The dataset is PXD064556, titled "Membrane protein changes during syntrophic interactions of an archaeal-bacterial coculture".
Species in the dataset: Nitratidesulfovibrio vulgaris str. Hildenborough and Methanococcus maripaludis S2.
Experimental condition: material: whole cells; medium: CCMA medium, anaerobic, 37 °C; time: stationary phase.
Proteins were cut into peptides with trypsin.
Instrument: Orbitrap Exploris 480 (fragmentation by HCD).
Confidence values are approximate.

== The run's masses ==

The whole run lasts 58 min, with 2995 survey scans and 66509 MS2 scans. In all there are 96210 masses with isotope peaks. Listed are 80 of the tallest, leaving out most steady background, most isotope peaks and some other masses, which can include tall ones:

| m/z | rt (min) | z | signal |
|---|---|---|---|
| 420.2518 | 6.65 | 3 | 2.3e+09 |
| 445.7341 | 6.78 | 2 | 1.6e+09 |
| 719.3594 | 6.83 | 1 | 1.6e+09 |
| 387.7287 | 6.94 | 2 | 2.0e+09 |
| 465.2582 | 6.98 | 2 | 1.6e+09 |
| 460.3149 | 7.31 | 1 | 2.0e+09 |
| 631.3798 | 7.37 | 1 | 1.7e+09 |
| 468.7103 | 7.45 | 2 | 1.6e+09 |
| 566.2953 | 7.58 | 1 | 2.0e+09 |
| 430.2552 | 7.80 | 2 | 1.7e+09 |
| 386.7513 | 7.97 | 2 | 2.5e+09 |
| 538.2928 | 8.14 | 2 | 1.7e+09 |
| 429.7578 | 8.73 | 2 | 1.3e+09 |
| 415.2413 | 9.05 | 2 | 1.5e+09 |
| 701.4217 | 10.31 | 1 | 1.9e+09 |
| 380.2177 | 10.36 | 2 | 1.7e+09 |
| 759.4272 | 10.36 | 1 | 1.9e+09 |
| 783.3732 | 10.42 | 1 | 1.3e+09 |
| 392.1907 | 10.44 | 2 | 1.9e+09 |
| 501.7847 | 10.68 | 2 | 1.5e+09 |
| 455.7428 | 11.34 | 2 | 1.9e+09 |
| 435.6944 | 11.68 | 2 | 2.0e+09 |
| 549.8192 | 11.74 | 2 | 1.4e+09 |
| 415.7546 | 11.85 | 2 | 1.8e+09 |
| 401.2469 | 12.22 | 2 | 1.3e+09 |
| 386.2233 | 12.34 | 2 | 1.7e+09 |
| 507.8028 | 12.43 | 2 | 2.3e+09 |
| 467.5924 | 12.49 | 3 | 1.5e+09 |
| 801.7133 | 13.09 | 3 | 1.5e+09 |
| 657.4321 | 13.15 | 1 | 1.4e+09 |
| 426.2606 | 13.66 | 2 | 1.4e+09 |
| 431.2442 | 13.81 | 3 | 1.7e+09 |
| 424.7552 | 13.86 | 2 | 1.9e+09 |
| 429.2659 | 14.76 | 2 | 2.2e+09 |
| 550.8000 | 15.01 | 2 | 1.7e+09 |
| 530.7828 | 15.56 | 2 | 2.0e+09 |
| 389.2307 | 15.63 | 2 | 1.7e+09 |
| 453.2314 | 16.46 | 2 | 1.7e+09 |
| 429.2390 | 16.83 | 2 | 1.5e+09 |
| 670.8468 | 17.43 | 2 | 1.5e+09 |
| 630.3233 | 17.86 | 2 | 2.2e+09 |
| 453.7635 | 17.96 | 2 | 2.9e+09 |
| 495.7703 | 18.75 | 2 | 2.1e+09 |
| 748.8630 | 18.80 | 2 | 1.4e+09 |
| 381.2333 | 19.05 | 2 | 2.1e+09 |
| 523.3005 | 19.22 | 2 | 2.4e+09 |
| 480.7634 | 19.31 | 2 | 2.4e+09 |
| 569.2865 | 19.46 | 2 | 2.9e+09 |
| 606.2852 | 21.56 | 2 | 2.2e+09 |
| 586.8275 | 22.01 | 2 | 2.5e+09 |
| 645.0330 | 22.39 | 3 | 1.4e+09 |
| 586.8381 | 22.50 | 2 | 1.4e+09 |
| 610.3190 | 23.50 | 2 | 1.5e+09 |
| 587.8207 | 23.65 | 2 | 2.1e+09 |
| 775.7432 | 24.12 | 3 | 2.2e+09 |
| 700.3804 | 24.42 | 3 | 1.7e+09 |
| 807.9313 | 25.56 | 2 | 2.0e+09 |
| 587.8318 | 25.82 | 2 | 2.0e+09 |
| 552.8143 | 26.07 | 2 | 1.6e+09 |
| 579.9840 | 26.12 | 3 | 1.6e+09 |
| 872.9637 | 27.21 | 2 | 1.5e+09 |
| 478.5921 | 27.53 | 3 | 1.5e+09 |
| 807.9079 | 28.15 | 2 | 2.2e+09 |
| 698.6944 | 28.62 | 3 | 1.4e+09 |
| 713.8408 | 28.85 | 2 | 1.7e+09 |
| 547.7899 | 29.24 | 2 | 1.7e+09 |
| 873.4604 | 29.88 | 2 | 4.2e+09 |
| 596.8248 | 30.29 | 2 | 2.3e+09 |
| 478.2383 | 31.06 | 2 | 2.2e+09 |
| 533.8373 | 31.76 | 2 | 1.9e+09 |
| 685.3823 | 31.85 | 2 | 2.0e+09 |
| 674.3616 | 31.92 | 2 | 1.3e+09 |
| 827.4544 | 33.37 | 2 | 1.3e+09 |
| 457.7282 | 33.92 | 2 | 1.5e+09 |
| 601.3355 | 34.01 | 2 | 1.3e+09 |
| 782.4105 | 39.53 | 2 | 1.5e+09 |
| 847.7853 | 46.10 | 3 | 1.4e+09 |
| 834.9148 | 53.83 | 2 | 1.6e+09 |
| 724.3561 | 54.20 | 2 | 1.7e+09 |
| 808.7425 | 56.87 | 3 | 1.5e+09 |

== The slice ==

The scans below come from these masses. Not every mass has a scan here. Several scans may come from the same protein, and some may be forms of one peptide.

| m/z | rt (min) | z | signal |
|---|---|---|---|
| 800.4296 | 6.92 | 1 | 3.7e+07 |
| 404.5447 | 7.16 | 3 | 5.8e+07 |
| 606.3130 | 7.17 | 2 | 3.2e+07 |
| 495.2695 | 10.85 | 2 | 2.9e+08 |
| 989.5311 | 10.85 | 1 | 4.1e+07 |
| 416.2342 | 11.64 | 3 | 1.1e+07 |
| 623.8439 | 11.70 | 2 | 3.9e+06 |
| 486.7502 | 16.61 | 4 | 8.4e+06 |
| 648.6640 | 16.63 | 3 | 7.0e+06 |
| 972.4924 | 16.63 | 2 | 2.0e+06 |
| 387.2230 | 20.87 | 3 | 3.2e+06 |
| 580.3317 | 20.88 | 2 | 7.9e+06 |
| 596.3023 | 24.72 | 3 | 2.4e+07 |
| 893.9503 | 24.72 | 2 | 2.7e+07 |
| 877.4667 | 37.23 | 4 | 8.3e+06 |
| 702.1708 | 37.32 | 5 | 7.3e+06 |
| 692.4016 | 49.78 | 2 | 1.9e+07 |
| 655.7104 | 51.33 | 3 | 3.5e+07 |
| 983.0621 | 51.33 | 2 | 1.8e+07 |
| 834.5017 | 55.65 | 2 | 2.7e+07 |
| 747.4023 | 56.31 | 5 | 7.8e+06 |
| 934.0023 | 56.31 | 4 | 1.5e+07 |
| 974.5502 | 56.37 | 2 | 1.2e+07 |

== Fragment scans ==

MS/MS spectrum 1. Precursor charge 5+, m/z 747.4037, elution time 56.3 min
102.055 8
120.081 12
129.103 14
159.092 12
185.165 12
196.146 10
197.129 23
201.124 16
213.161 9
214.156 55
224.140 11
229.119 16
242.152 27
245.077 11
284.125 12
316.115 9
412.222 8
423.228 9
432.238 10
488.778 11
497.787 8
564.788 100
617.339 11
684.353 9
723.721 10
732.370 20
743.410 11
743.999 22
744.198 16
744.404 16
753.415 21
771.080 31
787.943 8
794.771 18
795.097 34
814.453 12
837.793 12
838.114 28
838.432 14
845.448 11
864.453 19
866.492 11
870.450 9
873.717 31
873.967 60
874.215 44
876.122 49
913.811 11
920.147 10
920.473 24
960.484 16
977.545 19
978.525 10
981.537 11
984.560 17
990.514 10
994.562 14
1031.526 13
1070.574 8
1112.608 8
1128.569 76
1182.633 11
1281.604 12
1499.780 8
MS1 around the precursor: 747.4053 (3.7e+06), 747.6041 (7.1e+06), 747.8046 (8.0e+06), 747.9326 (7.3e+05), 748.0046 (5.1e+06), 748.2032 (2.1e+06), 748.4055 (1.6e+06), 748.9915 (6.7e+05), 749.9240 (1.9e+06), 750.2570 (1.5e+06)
Call: QLPDKAIDLIDEAAALIRTEIDSLPADLDEANRK (0.90)
Labelled peaks: 564.79 is y_10++, 1128.57 is y_10, 214.16 is a_2, 876.12 is y_24+++, 771.08 is y_21+++, 242.15 is b_2, 744.00 is precursor-NH3^5, 732.37 is y_6, 864.45 is b_8-NH3, 977.55 is b_9-NH3, 794.77 is y_22+++, 201.12 is int(SL), 744.20 is precursor-NH3^5 isotope, 744.40 is precursor-NH3^5 2nd isotope, 229.12 is int(ID), 960.48 is y_8, 994.56 is b_9, 129.10 is y_1-H2O, 1031.53 is y_9, 284.13 is int(PAD), 224.14 is b_2-H2O, 617.34 is y_5, 245.08 is int(DE), 913.81 is y_25+++, 488.78 is b_9-H2O++, 1182.63 is y_22-H2O++, 845.45 is y_7, 432.24 is b_8-H2O++, 723.72 is y_19+++, 316.12 is int(DEA), 423.23 is y_7++, 412.22 is int(PDKA), 497.79 is b_9++, 102.06 is immonium E

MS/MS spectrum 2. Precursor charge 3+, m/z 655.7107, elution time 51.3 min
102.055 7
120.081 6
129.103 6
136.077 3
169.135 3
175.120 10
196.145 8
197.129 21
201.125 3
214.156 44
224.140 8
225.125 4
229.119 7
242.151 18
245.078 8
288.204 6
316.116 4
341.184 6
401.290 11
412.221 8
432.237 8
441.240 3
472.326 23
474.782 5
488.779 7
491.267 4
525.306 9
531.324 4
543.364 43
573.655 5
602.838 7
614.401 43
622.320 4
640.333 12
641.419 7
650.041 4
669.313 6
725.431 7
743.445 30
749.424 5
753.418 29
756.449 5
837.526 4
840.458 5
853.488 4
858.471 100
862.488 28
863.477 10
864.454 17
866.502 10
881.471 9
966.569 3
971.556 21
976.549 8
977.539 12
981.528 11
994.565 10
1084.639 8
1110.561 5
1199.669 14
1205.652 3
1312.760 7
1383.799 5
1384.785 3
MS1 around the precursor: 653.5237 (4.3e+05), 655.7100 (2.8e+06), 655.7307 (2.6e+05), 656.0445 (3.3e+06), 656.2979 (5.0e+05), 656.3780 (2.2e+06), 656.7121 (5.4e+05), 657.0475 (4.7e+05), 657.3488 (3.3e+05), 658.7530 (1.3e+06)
Call: QLPDKAIDLIDEAAALIR (0.99)
Labelled peaks: 858.47 is y_8, 214.16 is a_2, 543.36 is y_5, 614.40 is y_6, 743.45 is y_7, 862.49 is y_16++, 472.33 is y_4, 971.56 is y_9, 242.15 is b_2, 864.45 is b_8-NH3, 1199.67 is y_11, 640.33 is int(PDKAID), 977.54 is b_9-NH3, 401.29 is y_3, 994.57 is b_9, 175.12 is y_1, 881.47 is b_8, 525.31 is int(PDKAI), 245.08 is int(DE), 976.55 is b_9-H2O, 432.24 is b_8-H2O++, 1084.64 is y_10, 224.14 is b_2-H2O, 412.22 is int(PDKA), 102.06 is immonium E, 488.78 is b_9-H2O++, 1312.76 is y_12, 229.12 is int(ID), 725.43 is y_7-H2O, 602.84 is b_11-H2O++, 341.18 is int(PDK), 288.20 is y_2, 1383.80 is y_13, 840.46 is y_8-H2O, 756.45 is y_14++, 749.42 is b_7-NH3, 853.49 is y_16-H2O++, 316.12 is int(DEA), 225.13 is b_2-NH3, 966.57 is a_9, 1205.65 is b_11-NH3, 201.13 is int(ID-CO), 441.24 is b_8++

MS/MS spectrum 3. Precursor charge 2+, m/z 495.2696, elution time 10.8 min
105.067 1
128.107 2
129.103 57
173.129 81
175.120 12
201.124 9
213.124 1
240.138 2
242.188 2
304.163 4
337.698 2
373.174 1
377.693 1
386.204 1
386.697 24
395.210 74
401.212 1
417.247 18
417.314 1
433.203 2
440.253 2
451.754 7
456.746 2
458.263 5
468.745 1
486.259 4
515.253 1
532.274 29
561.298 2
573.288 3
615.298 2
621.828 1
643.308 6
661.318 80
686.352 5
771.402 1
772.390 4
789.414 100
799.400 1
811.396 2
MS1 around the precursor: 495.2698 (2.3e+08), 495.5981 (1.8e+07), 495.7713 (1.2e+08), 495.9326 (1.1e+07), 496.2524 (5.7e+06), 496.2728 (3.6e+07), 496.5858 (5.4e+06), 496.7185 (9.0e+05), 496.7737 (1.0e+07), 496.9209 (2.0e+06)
Call: SIKEDIER (0.99)
Labelled peaks: 789.41 is y_6, 173.13 is a_2, 661.32 is y_5, 395.21 is y_6++, 532.27 is y_4, 386.70 is y_6-NH3++, 417.25 is y_3, 175.12 is y_1, 201.12 is b_2, 451.75 is y_7++, 643.31 is y_5-H2O, 458.26 is b_4, 304.16 is y_2, 486.26 is precursor-H2O++, 772.39 is y_6-NH3, 573.29 is b_5, 440.25 is b_4-H2O, 242.19 is int(IK), 515.25 is y_4-NH3, 373.17 is int(KED), 771.40 is y_6-H2O, 386.20 is y_6-H2O++

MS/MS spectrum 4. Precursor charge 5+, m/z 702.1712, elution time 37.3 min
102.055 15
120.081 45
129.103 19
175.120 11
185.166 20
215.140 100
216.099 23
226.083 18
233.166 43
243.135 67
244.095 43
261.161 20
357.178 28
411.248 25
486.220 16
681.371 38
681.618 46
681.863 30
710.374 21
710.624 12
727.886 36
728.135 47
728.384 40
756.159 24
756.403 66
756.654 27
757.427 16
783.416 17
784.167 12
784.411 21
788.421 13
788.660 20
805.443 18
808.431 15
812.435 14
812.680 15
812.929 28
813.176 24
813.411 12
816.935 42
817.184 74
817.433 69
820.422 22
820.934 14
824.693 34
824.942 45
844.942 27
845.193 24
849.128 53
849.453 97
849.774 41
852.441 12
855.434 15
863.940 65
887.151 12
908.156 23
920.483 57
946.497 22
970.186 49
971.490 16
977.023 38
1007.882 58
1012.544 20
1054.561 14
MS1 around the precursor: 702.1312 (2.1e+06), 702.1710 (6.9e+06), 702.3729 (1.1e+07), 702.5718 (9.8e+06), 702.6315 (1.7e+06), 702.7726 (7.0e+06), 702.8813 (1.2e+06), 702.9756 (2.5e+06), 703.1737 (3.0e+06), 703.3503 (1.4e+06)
Call: LENELADLRAEQTALLSQWEREKGSIDHVR (0.99)
Labelled peaks: 215.14 is a_2, 243.14 is b_2, 863.94 is y_14++, 1007.88 is y_26+++, 920.48 is y_15++, 970.19 is y_25+++, 977.02 is y_16++, 357.18 is b_3, 411.25 is y_3, 908.16 is y_23+++, 820.42 is y_13++, 946.50 is y_24+++, 1012.54 is y_17++, 783.42 is y_7, 486.22 is b_4, 102.06 is immonium E, 855.43 is y_14-NH3++, 1054.56 is b_9, 175.12 is y_1

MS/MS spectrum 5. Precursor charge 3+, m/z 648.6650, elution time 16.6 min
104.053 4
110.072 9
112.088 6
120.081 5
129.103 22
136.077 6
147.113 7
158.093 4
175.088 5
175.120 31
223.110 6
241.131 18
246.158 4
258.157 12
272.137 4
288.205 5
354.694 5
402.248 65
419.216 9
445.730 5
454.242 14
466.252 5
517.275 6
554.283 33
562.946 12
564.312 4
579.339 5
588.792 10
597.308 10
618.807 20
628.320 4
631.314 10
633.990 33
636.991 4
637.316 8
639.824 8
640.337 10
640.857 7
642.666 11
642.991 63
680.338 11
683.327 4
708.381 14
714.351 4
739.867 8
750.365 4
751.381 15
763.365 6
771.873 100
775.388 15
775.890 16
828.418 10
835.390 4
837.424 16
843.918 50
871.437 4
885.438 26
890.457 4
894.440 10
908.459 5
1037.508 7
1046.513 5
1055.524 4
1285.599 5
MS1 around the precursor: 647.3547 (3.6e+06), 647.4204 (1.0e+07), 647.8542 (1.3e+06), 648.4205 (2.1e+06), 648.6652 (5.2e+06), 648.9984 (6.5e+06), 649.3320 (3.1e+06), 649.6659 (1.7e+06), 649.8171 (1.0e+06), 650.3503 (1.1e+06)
Call: TRHAIEEAERAYDLNR (0.99)
Labelled peaks: 771.87 is b_13++, 402.25 is y_3, 642.99 is precursor-NH3+++, 843.92 is y_14++, 554.28 is y_9++, 175.12 is y_1, 885.44 is b_15++, 618.81 is y_10++, 241.13 is b_2-NH3, 837.42 is b_7, 775.89 is y_13++ isotope, 775.39 is y_13++, 751.38 is y_6, 454.24 is y_7++, 708.38 is b_6, 258.16 is b_2, 562.95 is y_14+++, 680.34 is y_5, 642.67 is precursor-H2O+++, 828.42 is b_14++, 597.31 is b_10++, 588.79 is b_10-NH3++, 110.07 is immonium H, 419.22 is b_7++, 739.87 is y_12++, 1037.51 is b_9, 517.28 is y_4, 136.08 is immonium Y, 763.37 is b_13-NH3++, 112.09 is immonium R-NH3, 466.25 is b_4, 579.34 is b_5, 354.69 is b_6++, 445.73 is b_8-H2O++, 908.46 is b_8, 890.46 is b_8-H2O, 683.33 is y_11++, 714.35 is b_12++, 158.09 is y_1-NH3, 272.14 is y_2-NH3

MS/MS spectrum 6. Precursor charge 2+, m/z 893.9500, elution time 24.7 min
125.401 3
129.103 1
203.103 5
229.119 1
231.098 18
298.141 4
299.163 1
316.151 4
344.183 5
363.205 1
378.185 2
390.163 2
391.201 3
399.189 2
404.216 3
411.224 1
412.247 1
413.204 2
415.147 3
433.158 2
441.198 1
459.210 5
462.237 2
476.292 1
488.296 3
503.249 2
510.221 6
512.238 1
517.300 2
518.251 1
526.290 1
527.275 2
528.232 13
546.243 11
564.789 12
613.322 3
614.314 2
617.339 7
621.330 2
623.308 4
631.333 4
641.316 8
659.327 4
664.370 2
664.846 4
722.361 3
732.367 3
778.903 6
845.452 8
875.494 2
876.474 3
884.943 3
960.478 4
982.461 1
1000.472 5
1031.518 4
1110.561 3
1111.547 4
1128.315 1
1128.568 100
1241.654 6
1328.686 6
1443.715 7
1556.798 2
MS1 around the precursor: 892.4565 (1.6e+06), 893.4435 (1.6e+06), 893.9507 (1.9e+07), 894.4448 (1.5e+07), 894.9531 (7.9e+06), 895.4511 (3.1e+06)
Against scan 1, the neutral mass is about 1946.10 Da lighter. Recurring here: scan 1's y_5, y_6, y_7, y_8, y_9, y_10 and y_10++.
Call: TEIDSLPADLDEANRK (0.99)
Labelled peaks: 1128.57 is y_10, 231.10 is b_2, 528.23 is b_5-H2O, 564.79 is y_10++, 546.24 is b_5, 845.45 is y_7, 641.32 is b_6-H2O, 617.34 is y_5, 1443.72 is y_13, 1328.69 is y_12, 778.90 is y_14++, 1241.65 is y_11, 459.21 is b_4, 344.18 is b_3, 203.10 is a_2, 659.33 is b_6, 631.33 is a_6, 960.48 is y_8, 664.85 is y_12++, 1031.52 is y_9, 316.15 is int(IDS), 298.14 is int(IDS-H2O), 1111.55 is y_10-NH3, 722.36 is y_13++, 732.37 is y_6, 488.30 is y_4, 1110.56 is y_10-H2O, 884.94 is precursor-H2O++, 621.33 is y_11++, 413.20 is int(DSLP), 1556.80 is y_14, 441.20 is b_4-H2O, 518.25 is a_5, 512.24 is int(PADLD), 129.10 is y_1-H2O, 229.12 is int(ID)

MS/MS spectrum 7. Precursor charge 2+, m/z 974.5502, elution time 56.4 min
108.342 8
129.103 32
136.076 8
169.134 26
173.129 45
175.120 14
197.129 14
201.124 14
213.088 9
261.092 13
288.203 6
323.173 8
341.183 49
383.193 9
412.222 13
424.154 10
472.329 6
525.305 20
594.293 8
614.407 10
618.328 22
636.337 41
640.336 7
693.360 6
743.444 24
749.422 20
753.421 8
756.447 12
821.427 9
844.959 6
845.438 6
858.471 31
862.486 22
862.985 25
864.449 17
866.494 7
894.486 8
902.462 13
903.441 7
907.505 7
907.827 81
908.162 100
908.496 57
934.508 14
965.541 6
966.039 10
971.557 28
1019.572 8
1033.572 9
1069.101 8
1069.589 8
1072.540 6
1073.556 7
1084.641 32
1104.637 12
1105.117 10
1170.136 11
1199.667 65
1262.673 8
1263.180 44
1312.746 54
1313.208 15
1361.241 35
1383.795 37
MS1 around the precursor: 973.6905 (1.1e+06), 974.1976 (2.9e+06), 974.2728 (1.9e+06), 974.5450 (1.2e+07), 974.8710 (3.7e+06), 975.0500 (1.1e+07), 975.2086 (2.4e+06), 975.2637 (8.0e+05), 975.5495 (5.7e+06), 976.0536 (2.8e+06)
Relative to scan 2, this peptide measures about 17.02 Da lighter. Shared peaks include that scan's y_8, y_9, y_10, y_11, y_12, y_13, y_14++ and y_16++. Moved by the same mass: that scan's b_8 to 864.45.
Call: (pyro)-QLPDKAIDLIDEAAALIR (0.99)
Labelled peaks: 1199.67 is y_11, 1312.75 is y_12, 341.18 is int(PDK), 636.34 is b_6, 1383.80 is y_13, 1084.64 is y_10, 858.47 is y_8, 971.56 is y_9, 862.99 is y_16++ isotope, 743.44 is y_7, 862.49 is y_16++, 618.33 is b_6-H2O, 749.42 is b_7, 525.31 is int(PDKAI), 864.45 is b_8, 197.13 is a_2, 175.12 is y_1, 412.22 is int(PDKA), 756.45 is y_14++, 966.04 is precursor-NH3++, 614.41 is y_6, 640.34 is int(PDKAID), 965.54 is precursor-H2O++, 288.20 is y_2, 472.33 is y_4

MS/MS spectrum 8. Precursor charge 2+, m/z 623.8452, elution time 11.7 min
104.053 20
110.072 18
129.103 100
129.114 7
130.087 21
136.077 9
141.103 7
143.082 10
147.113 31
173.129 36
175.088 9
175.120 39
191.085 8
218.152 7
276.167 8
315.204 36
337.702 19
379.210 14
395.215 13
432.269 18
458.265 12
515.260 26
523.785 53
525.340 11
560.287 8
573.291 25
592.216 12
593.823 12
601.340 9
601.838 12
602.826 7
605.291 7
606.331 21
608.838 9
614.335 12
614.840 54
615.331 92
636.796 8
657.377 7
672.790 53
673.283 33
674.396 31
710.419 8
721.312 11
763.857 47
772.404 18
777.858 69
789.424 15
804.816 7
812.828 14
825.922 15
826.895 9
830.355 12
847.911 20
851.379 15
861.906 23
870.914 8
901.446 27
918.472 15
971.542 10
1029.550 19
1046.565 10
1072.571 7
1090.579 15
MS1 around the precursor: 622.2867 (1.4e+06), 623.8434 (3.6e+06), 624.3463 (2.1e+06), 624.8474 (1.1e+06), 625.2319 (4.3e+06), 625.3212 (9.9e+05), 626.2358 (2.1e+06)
Relative to scan 3, the neutral mass is about 257.15 Da heavier. The peaks in common include that scan's b_4, b_5 and y_1. Moved by the same mass, divided by the ion's charge: scan 3's y_3 to 674.40 (y_5 here), y_4 to 789.42 (y_6 here), y_5 to 918.47 (y_7 here), y_6 to 1046.57 (y_8 here), y_6++ to 523.79 (y_8++ here).
Call: SIKEDIERTR (0.99)
Labelled peaks: 615.33 is precursor-NH3++, 614.84 is precursor-H2O++, 523.79 is y_8++, 175.12 is y_1, 173.13 is a_2, 674.40 is y_5, 901.45 is y_7-NH3, 573.29 is b_5, 337.70 is y_5++, 432.27 is y_3, 772.40 is y_6-NH3, 789.42 is y_6, 918.47 is y_7, 395.22 is y_6++, 458.27 is b_4, 1046.57 is y_8, 276.17 is y_2, 1072.57 is b_9, 657.38 is y_5-NH3, 129.11 is immonium R

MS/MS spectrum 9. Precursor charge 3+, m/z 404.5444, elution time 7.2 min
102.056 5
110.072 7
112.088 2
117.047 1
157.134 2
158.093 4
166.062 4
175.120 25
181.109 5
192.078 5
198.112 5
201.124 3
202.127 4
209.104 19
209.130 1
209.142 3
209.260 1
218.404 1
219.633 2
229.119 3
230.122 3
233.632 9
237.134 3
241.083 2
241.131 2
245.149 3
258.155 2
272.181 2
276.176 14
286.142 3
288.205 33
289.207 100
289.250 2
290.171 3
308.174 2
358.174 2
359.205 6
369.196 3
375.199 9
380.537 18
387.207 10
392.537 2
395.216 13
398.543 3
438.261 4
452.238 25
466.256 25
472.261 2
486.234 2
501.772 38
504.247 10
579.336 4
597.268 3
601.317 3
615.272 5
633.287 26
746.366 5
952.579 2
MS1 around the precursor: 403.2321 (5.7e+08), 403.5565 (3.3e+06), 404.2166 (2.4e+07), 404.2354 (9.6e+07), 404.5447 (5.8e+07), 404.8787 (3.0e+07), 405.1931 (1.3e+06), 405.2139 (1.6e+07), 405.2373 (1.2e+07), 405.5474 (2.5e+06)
Relative to scan 5, the neutral mass is about 732.36 Da lighter. Shared peaks include that scan's b_2, b_4, b_5 and y_1.
Call: TRHAIEEAER (0.99)
Labelled peaks: 633.29 is y_5, 175.12 is y_1, 466.26 is b_4, 395.22 is b_3, 504.25 is y_4, 375.20 is y_3, 233.63 is b_4++, 110.07 is immonium H, 746.37 is y_6, 102.06 is immonium E, 615.27 is y_5-H2O, 198.11 is b_3++, 579.34 is b_5, 158.09 is y_1-NH3, 438.26 is a_4, 290.17 is b_5++, 398.54 is precursor-H2O+++, 241.13 is b_2-NH3, 486.23 is y_4-H2O, 258.16 is b_2, 112.09 is immonium R-NH3, 358.17 is y_3-NH3

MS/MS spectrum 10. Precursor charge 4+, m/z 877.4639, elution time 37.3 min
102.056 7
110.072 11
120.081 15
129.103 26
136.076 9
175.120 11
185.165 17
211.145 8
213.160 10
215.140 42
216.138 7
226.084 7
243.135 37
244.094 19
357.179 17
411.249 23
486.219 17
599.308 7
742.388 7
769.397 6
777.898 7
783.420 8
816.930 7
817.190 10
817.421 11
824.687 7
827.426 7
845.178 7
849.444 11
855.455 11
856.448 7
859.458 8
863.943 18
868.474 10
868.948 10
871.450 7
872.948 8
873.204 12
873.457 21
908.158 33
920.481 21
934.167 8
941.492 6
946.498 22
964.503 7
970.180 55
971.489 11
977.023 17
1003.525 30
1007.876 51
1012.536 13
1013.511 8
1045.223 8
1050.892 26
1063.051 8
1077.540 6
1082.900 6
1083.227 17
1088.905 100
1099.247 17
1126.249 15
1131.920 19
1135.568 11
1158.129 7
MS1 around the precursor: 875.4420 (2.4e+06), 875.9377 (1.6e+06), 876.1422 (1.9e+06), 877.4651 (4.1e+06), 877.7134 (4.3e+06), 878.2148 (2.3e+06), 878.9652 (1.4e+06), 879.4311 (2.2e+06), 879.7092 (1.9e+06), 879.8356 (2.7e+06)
The same neutral mass as scan 4, at another charge and at about the same time. The peaks in common include that scan's y_14++, y_15++, y_16++, y_17++, y_23+++, y_24+++, y_25+++ and y_26+++.
Call: LENELADLRAEQTALLSQWEREKGSIDHVR (0.99)
Labelled peaks: 1088.91 is y_28+++, 970.18 is y_25+++, 1007.88 is y_26+++, 215.14 is a_2, 243.14 is b_2, 908.16 is y_23+++, 1003.53 is y_17-H2O++, 1050.89 is y_27+++, 411.25 is y_3, 946.50 is y_24+++, 920.48 is y_15++, 873.46 is precursor-NH3++++ isotope, 244.09 is int(EN), 1131.92 is y_29+++, 863.94 is y_14++, 486.22 is b_4, 357.18 is b_3, 977.02 is y_16++, 1012.54 is y_17++, 873.20 is precursor-NH3++++, 175.12 is y_1, 110.07 is immonium H, 783.42 is y_7, 872.95 is precursor-H2O++++, 599.31 is b_5, 102.06 is immonium E, 816.93 is y_28++++, 226.08 is int(EN-H2O), 742.39 is b_13++, 777.90 is b_14++

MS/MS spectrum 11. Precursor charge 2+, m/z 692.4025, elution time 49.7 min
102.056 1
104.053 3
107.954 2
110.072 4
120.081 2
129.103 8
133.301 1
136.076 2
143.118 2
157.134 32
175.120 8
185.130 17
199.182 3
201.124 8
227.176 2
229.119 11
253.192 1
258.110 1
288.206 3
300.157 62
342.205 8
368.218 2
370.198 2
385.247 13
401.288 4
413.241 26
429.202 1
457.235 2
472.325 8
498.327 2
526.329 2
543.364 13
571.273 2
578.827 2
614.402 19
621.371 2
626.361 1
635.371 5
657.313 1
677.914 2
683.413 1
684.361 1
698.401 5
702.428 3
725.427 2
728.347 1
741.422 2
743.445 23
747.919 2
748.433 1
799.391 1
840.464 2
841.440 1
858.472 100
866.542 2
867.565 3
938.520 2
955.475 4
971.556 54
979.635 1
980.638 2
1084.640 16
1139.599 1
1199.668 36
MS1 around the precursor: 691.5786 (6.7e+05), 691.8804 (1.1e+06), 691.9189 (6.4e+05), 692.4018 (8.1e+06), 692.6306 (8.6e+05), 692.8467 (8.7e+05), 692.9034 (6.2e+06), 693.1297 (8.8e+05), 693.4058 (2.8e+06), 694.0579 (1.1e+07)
Relative to scan 2, the neutral mass is about 581.32 Da lighter. Shared peaks include that scan's y_4, y_5, y_6, y_7, y_8, y_9, y_10 and y_11. Moved by the same mass: that scan's b_8 to 300.16 (b_3 here), b_9 to 413.24 (b_4 here).
Call: AIDLIDEAAALIR (0.99)
Labelled peaks: 858.47 is y_8, 300.16 is b_3, 971.56 is y_9, 1199.67 is y_11, 157.13 is a_2, 413.24 is b_4, 743.45 is y_7, 614.40 is y_6, 185.13 is b_2, 1084.64 is y_10, 385.25 is a_4, 543.36 is y_5, 229.12 is int(ID), 201.12 is int(ID-CO), 175.12 is y_1, 472.33 is y_4, 342.21 is int(IDL), 401.29 is y_3, 288.21 is y_2, 199.18 is int(LI-CO), 840.46 is y_8-H2O, 725.43 is y_7-H2O, 526.33 is b_5, 227.18 is int(LI), 457.24 is int(DLID), 498.33 is a_5, 102.06 is immonium E, 429.20 is int(IDEA), 841.44 is b_8

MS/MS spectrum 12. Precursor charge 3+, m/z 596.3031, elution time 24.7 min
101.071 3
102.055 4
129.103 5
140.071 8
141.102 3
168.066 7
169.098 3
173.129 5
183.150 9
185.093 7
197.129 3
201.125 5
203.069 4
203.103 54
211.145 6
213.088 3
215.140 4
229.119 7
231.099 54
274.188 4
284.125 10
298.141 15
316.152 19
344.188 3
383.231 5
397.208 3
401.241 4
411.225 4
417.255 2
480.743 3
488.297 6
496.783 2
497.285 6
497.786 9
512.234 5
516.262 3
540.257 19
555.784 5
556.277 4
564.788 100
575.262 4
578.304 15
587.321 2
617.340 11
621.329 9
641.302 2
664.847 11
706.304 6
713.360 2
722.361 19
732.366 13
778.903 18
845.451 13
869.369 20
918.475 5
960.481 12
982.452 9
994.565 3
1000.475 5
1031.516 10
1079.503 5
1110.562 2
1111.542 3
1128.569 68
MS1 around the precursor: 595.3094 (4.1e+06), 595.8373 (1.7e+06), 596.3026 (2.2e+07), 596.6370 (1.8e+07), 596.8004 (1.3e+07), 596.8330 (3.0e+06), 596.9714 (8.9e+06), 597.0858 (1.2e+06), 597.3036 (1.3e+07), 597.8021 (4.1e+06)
Same neutral mass as scan 6, in a different charge state and at about the same time. Shared peaks include scan 6's y_8, y_9, y_10, y_10++, y_11++, y_12++, y_13++ and y_14++.
Call: TEIDSLPADLDEANRK (0.99)
Labelled peaks: 564.79 is y_10++, 1128.57 is y_10, 203.10 is a_2, 231.10 is b_2, 722.36 is y_13++, 316.15 is int(IDS), 778.90 is y_14++, 298.14 is int(IDS-H2O), 732.37 is y_6, 845.45 is y_7, 960.48 is y_8, 617.34 is y_5, 664.85 is y_12++, 1031.52 is y_9, 284.13 is int(PAD), 621.33 is y_11++, 183.15 is int(LP-CO), 229.12 is int(ID), 211.15 is int(LP), 488.30 is y_4, 512.23 is int(PADLD), 129.10 is y_1-H2O, 173.13 is int(SL-CO), 555.78 is y_10-H2O++, 201.13 is int(SL), 556.28 is y_10-NH3++, 203.07 is int(DS), 102.06 is immonium E, 169.10 is int(PA), 480.74 is y_8++, 516.26 is y_9++, 1111.54 is y_10-NH3, 141.10 is int(PA-CO), 397.21 is int(LPAD), 213.09 is b_2-H2O, 1110.56 is y_10-H2O, 417.26 is y_3, 713.36 is y_13-H2O++

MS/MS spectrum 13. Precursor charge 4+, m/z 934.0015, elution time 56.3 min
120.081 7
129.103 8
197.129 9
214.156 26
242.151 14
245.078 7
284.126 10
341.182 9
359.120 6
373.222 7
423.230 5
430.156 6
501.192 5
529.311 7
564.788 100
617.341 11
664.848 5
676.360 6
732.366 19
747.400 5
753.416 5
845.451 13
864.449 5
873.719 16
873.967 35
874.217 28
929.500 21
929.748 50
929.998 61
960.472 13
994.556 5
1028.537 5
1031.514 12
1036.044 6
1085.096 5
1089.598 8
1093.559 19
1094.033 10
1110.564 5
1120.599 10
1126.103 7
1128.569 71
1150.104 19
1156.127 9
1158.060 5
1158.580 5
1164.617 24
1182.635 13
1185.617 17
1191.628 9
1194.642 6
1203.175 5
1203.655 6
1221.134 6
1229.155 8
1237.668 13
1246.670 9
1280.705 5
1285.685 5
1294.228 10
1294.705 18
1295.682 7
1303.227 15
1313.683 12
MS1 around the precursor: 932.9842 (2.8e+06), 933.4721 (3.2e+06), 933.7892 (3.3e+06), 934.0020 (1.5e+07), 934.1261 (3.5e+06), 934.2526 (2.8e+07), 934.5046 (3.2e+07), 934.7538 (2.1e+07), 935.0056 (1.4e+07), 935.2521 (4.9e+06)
The same neutral mass as scan 1, at another charge and at about the same time. Shared peaks include that scan's y_5, y_6, y_7, y_7++, y_8, y_9, y_10 and y_10++.
Call: QLPDKAIDLIDEAAALIRTEIDSLPADLDEANRK (0.90)
Labelled peaks: 564.79 is y_10++, 1128.57 is y_10, 930.00 is precursor-NH3++++ isotope, 929.75 is precursor-NH3++++, 873.97 is y_32++++ isotope, 874.22 is y_32++++ 2nd isotope, 214.16 is a_2, 1164.62 is y_32+++, 929.50 is precursor-H2O++++, 732.37 is y_6, 1294.71 is b_24-NH3++, 873.72 is y_32++++, 1303.23 is b_24++, 242.15 is b_2, 960.47 is y_8, 1182.64 is y_22-H2O++, 845.45 is y_7, 1237.67 is b_23-H2O++, 1031.51 is y_9, 1313.68 is y_24++, 617.34 is y_5, 284.13 is int(PAD), 1120.60 is y_20++, 1294.23 is b_24-H2O++, 1191.63 is y_22++, 1246.67 is b_23++, 341.18 is int(PDK), 1156.13 is y_21++, 129.10 is y_1-H2O, 245.08 is int(DE), 430.16 is int(DEAN), 1194.64 is b_22-NH3++, 676.36 is b_12++, 664.85 is y_12++, 1110.56 is y_10-H2O, 747.40 is b_14++, 1028.54 is y_18++, 423.23 is y_7++, 994.56 is b_9, 864.45 is b_8-NH3, 1085.10 is y_19++

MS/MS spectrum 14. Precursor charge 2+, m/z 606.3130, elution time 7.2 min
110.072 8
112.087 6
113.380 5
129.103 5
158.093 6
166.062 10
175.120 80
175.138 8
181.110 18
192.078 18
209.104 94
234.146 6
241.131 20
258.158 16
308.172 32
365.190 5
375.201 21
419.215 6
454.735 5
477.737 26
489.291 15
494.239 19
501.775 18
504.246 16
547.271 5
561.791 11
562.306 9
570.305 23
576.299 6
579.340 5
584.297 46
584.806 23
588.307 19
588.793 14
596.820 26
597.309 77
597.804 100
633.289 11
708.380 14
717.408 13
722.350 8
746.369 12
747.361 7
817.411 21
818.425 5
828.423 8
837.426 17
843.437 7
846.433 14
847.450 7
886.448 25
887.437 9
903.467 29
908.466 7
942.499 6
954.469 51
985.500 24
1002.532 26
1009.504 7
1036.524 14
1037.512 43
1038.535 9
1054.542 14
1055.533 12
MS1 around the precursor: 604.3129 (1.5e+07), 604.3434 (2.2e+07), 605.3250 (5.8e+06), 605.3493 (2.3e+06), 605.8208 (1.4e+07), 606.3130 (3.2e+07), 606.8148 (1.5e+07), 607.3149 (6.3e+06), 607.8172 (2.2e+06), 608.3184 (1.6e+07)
The same neutral mass as scan 9, at another charge and at about the same time. Shared peaks include scan 9's b_2, b_5, y_1, y_3, y_4, y_5 and y_6.
Call: TRHAIEEAER (0.99)
Labelled peaks: 597.80 is precursor-NH3++, 209.10 is int(HA), 175.12 is y_1, 597.31 is precursor-H2O++, 954.47 is y_8, 1037.51 is b_9, 477.74 is y_8++, 375.20 is y_3, 817.41 is y_7, 241.13 is b_2-NH3, 181.11 is int(HA-CO), 837.43 is b_7, 258.16 is b_2, 504.25 is y_4, 708.38 is b_6, 746.37 is y_6, 633.29 is y_5, 562.31 is b_5-NH3, 110.07 is immonium H, 908.47 is b_8, 158.09 is y_1-NH3, 112.09 is immonium R-NH3, 419.22 is b_7++, 579.34 is b_5, 454.74 is b_8++, 547.27 is y_9-NH3++

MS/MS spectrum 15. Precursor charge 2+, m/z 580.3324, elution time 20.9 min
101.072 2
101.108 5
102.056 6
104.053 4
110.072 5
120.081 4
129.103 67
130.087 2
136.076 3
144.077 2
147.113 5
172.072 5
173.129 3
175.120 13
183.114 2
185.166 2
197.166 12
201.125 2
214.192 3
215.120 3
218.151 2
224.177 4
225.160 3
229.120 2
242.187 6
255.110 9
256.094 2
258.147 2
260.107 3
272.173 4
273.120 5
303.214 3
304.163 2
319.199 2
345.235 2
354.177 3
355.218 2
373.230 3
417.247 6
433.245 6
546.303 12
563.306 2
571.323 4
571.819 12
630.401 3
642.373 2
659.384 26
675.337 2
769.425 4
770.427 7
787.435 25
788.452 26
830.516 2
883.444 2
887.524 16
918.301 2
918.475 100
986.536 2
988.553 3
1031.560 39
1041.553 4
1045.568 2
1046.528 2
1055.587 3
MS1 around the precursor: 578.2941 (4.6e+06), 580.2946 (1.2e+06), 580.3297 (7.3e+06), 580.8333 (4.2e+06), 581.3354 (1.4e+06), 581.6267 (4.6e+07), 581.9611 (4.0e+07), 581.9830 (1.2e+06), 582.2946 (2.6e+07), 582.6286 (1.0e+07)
Call: KIMQLEIER (0.99)
Labelled peaks: 918.48 is y_7, 1031.56 is y_8, 787.44 is y_6, 175.12 is y_1, 571.82 is precursor-NH3++, 102.06 is immonium E, 242.19 is b_2, 417.25 is y_3, 101.11 is a_1, 104.05 is immonium M, 571.32 is precursor-H2O++, 769.43 is y_6-H2O, 224.18 is b_2-H2O, 225.16 is b_2-NH3, 260.11 is int(MQ), 214.19 is a_2, 373.23 is b_3, 355.22 is b_3-H2O, 345.24 is a_3, 304.16 is y_2, 101.07 is immonium Q
Probably mixed in: NGTVELLNTAK, 2+, precursor 580.32. Ions: 147.11 is y_1, 172.07 is b_2, 218.15 is y_2, 273.12 is b_3, 319.20 is y_3, 433.25 is y_4, 788.45 is y_7, 887.52 is y_8

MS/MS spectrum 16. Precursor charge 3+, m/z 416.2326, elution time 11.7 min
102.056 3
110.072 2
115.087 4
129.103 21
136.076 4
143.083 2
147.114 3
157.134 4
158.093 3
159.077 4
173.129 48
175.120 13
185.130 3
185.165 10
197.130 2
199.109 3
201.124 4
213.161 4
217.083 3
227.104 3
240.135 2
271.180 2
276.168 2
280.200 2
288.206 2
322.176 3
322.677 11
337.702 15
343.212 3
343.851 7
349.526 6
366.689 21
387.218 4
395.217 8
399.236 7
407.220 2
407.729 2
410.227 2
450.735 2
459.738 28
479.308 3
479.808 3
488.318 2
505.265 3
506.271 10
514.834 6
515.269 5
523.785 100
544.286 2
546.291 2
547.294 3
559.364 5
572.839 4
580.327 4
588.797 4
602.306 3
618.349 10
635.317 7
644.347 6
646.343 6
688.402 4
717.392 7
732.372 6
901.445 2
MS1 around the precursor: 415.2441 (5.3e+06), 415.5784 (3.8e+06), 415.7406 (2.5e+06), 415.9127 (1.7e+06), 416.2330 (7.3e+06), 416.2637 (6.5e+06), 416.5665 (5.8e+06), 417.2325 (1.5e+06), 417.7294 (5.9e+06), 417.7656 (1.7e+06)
The same neutral mass as scan 8, at another charge and at about the same time. Recurring here: scan 8's y_1, y_2, y_5++, y_6++ and y_8++.
Call: SIKEDIERTR (0.99)
Labelled peaks: 523.79 is y_8++, 173.13 is a_2, 459.74 is y_7++, 337.70 is y_5++, 175.12 is y_1, 395.22 is y_6++, 399.24 is int(IER), 349.53 is y_8+++, 515.27 is y_8-NH3++, 387.22 is y_9+++, 201.12 is b_2, 580.33 is y_9++, 158.09 is y_1-NH3, 102.06 is immonium E, 450.74 is y_7-H2O++, 544.29 is y_4-NH3, 276.17 is y_2, 410.23 is precursor-H2O+++, 901.45 is y_7-NH3

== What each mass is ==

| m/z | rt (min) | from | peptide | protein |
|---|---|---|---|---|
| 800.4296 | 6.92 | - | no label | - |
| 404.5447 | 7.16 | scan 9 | TRHAIEEAER | clpB |
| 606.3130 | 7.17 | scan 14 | TRHAIEEAER | clpB |
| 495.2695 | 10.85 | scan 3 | SIKEDIER | clpB |
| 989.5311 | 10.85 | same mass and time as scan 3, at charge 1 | SIKEDIER | clpB |
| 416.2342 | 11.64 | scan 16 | SIKEDIERTR | clpB |
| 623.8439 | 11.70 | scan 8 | SIKEDIERTR | clpB |
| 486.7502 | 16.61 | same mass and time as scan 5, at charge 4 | TRHAIEEAERAYDLNR | clpB |
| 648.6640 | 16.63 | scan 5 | TRHAIEEAERAYDLNR | clpB |
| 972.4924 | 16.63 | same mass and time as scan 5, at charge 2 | TRHAIEEAERAYDLNR | clpB |
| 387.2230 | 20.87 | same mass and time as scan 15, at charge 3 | KIMQLEIER | clpB |
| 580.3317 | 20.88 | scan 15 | KIMQLEIER | clpB |
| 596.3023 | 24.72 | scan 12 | TEIDSLPADLDEANRK | clpB |
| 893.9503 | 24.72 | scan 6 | TEIDSLPADLDEANRK | clpB |
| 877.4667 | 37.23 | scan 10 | LENELADLRAEQTALLSQWEREKGSIDHVR | clpB |
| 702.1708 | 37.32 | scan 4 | LENELADLRAEQTALLSQWEREKGSIDHVR | clpB |
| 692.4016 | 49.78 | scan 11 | AIDLIDEAAALIR | clpB |
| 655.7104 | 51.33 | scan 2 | QLPDKAIDLIDEAAALIR | clpB |
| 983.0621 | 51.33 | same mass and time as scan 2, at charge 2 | QLPDKAIDLIDEAAALIR | clpB |
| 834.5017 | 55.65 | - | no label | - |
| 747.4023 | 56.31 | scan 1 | QLPDKAIDLIDEAAALIRTEIDSLPADLDEANRK | clpB |
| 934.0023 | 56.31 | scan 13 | QLPDKAIDLIDEAAALIRTEIDSLPADLDEANRK | clpB |
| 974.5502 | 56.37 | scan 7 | (pyro)-QLPDKAIDLIDEAAALIR | clpB |

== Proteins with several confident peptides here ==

- Scans 1, 2, 3, 4, 5, 6, 7, 8, 9, 10, 11, 12, 13, 14, 15 and 16: 10 peptides of Chaperone protein ClpB (clpB, Q72AW6, Nitratidesulfovibrio vulgaris). These scans cover residues 390-431 and 449-502 of its 865 residues.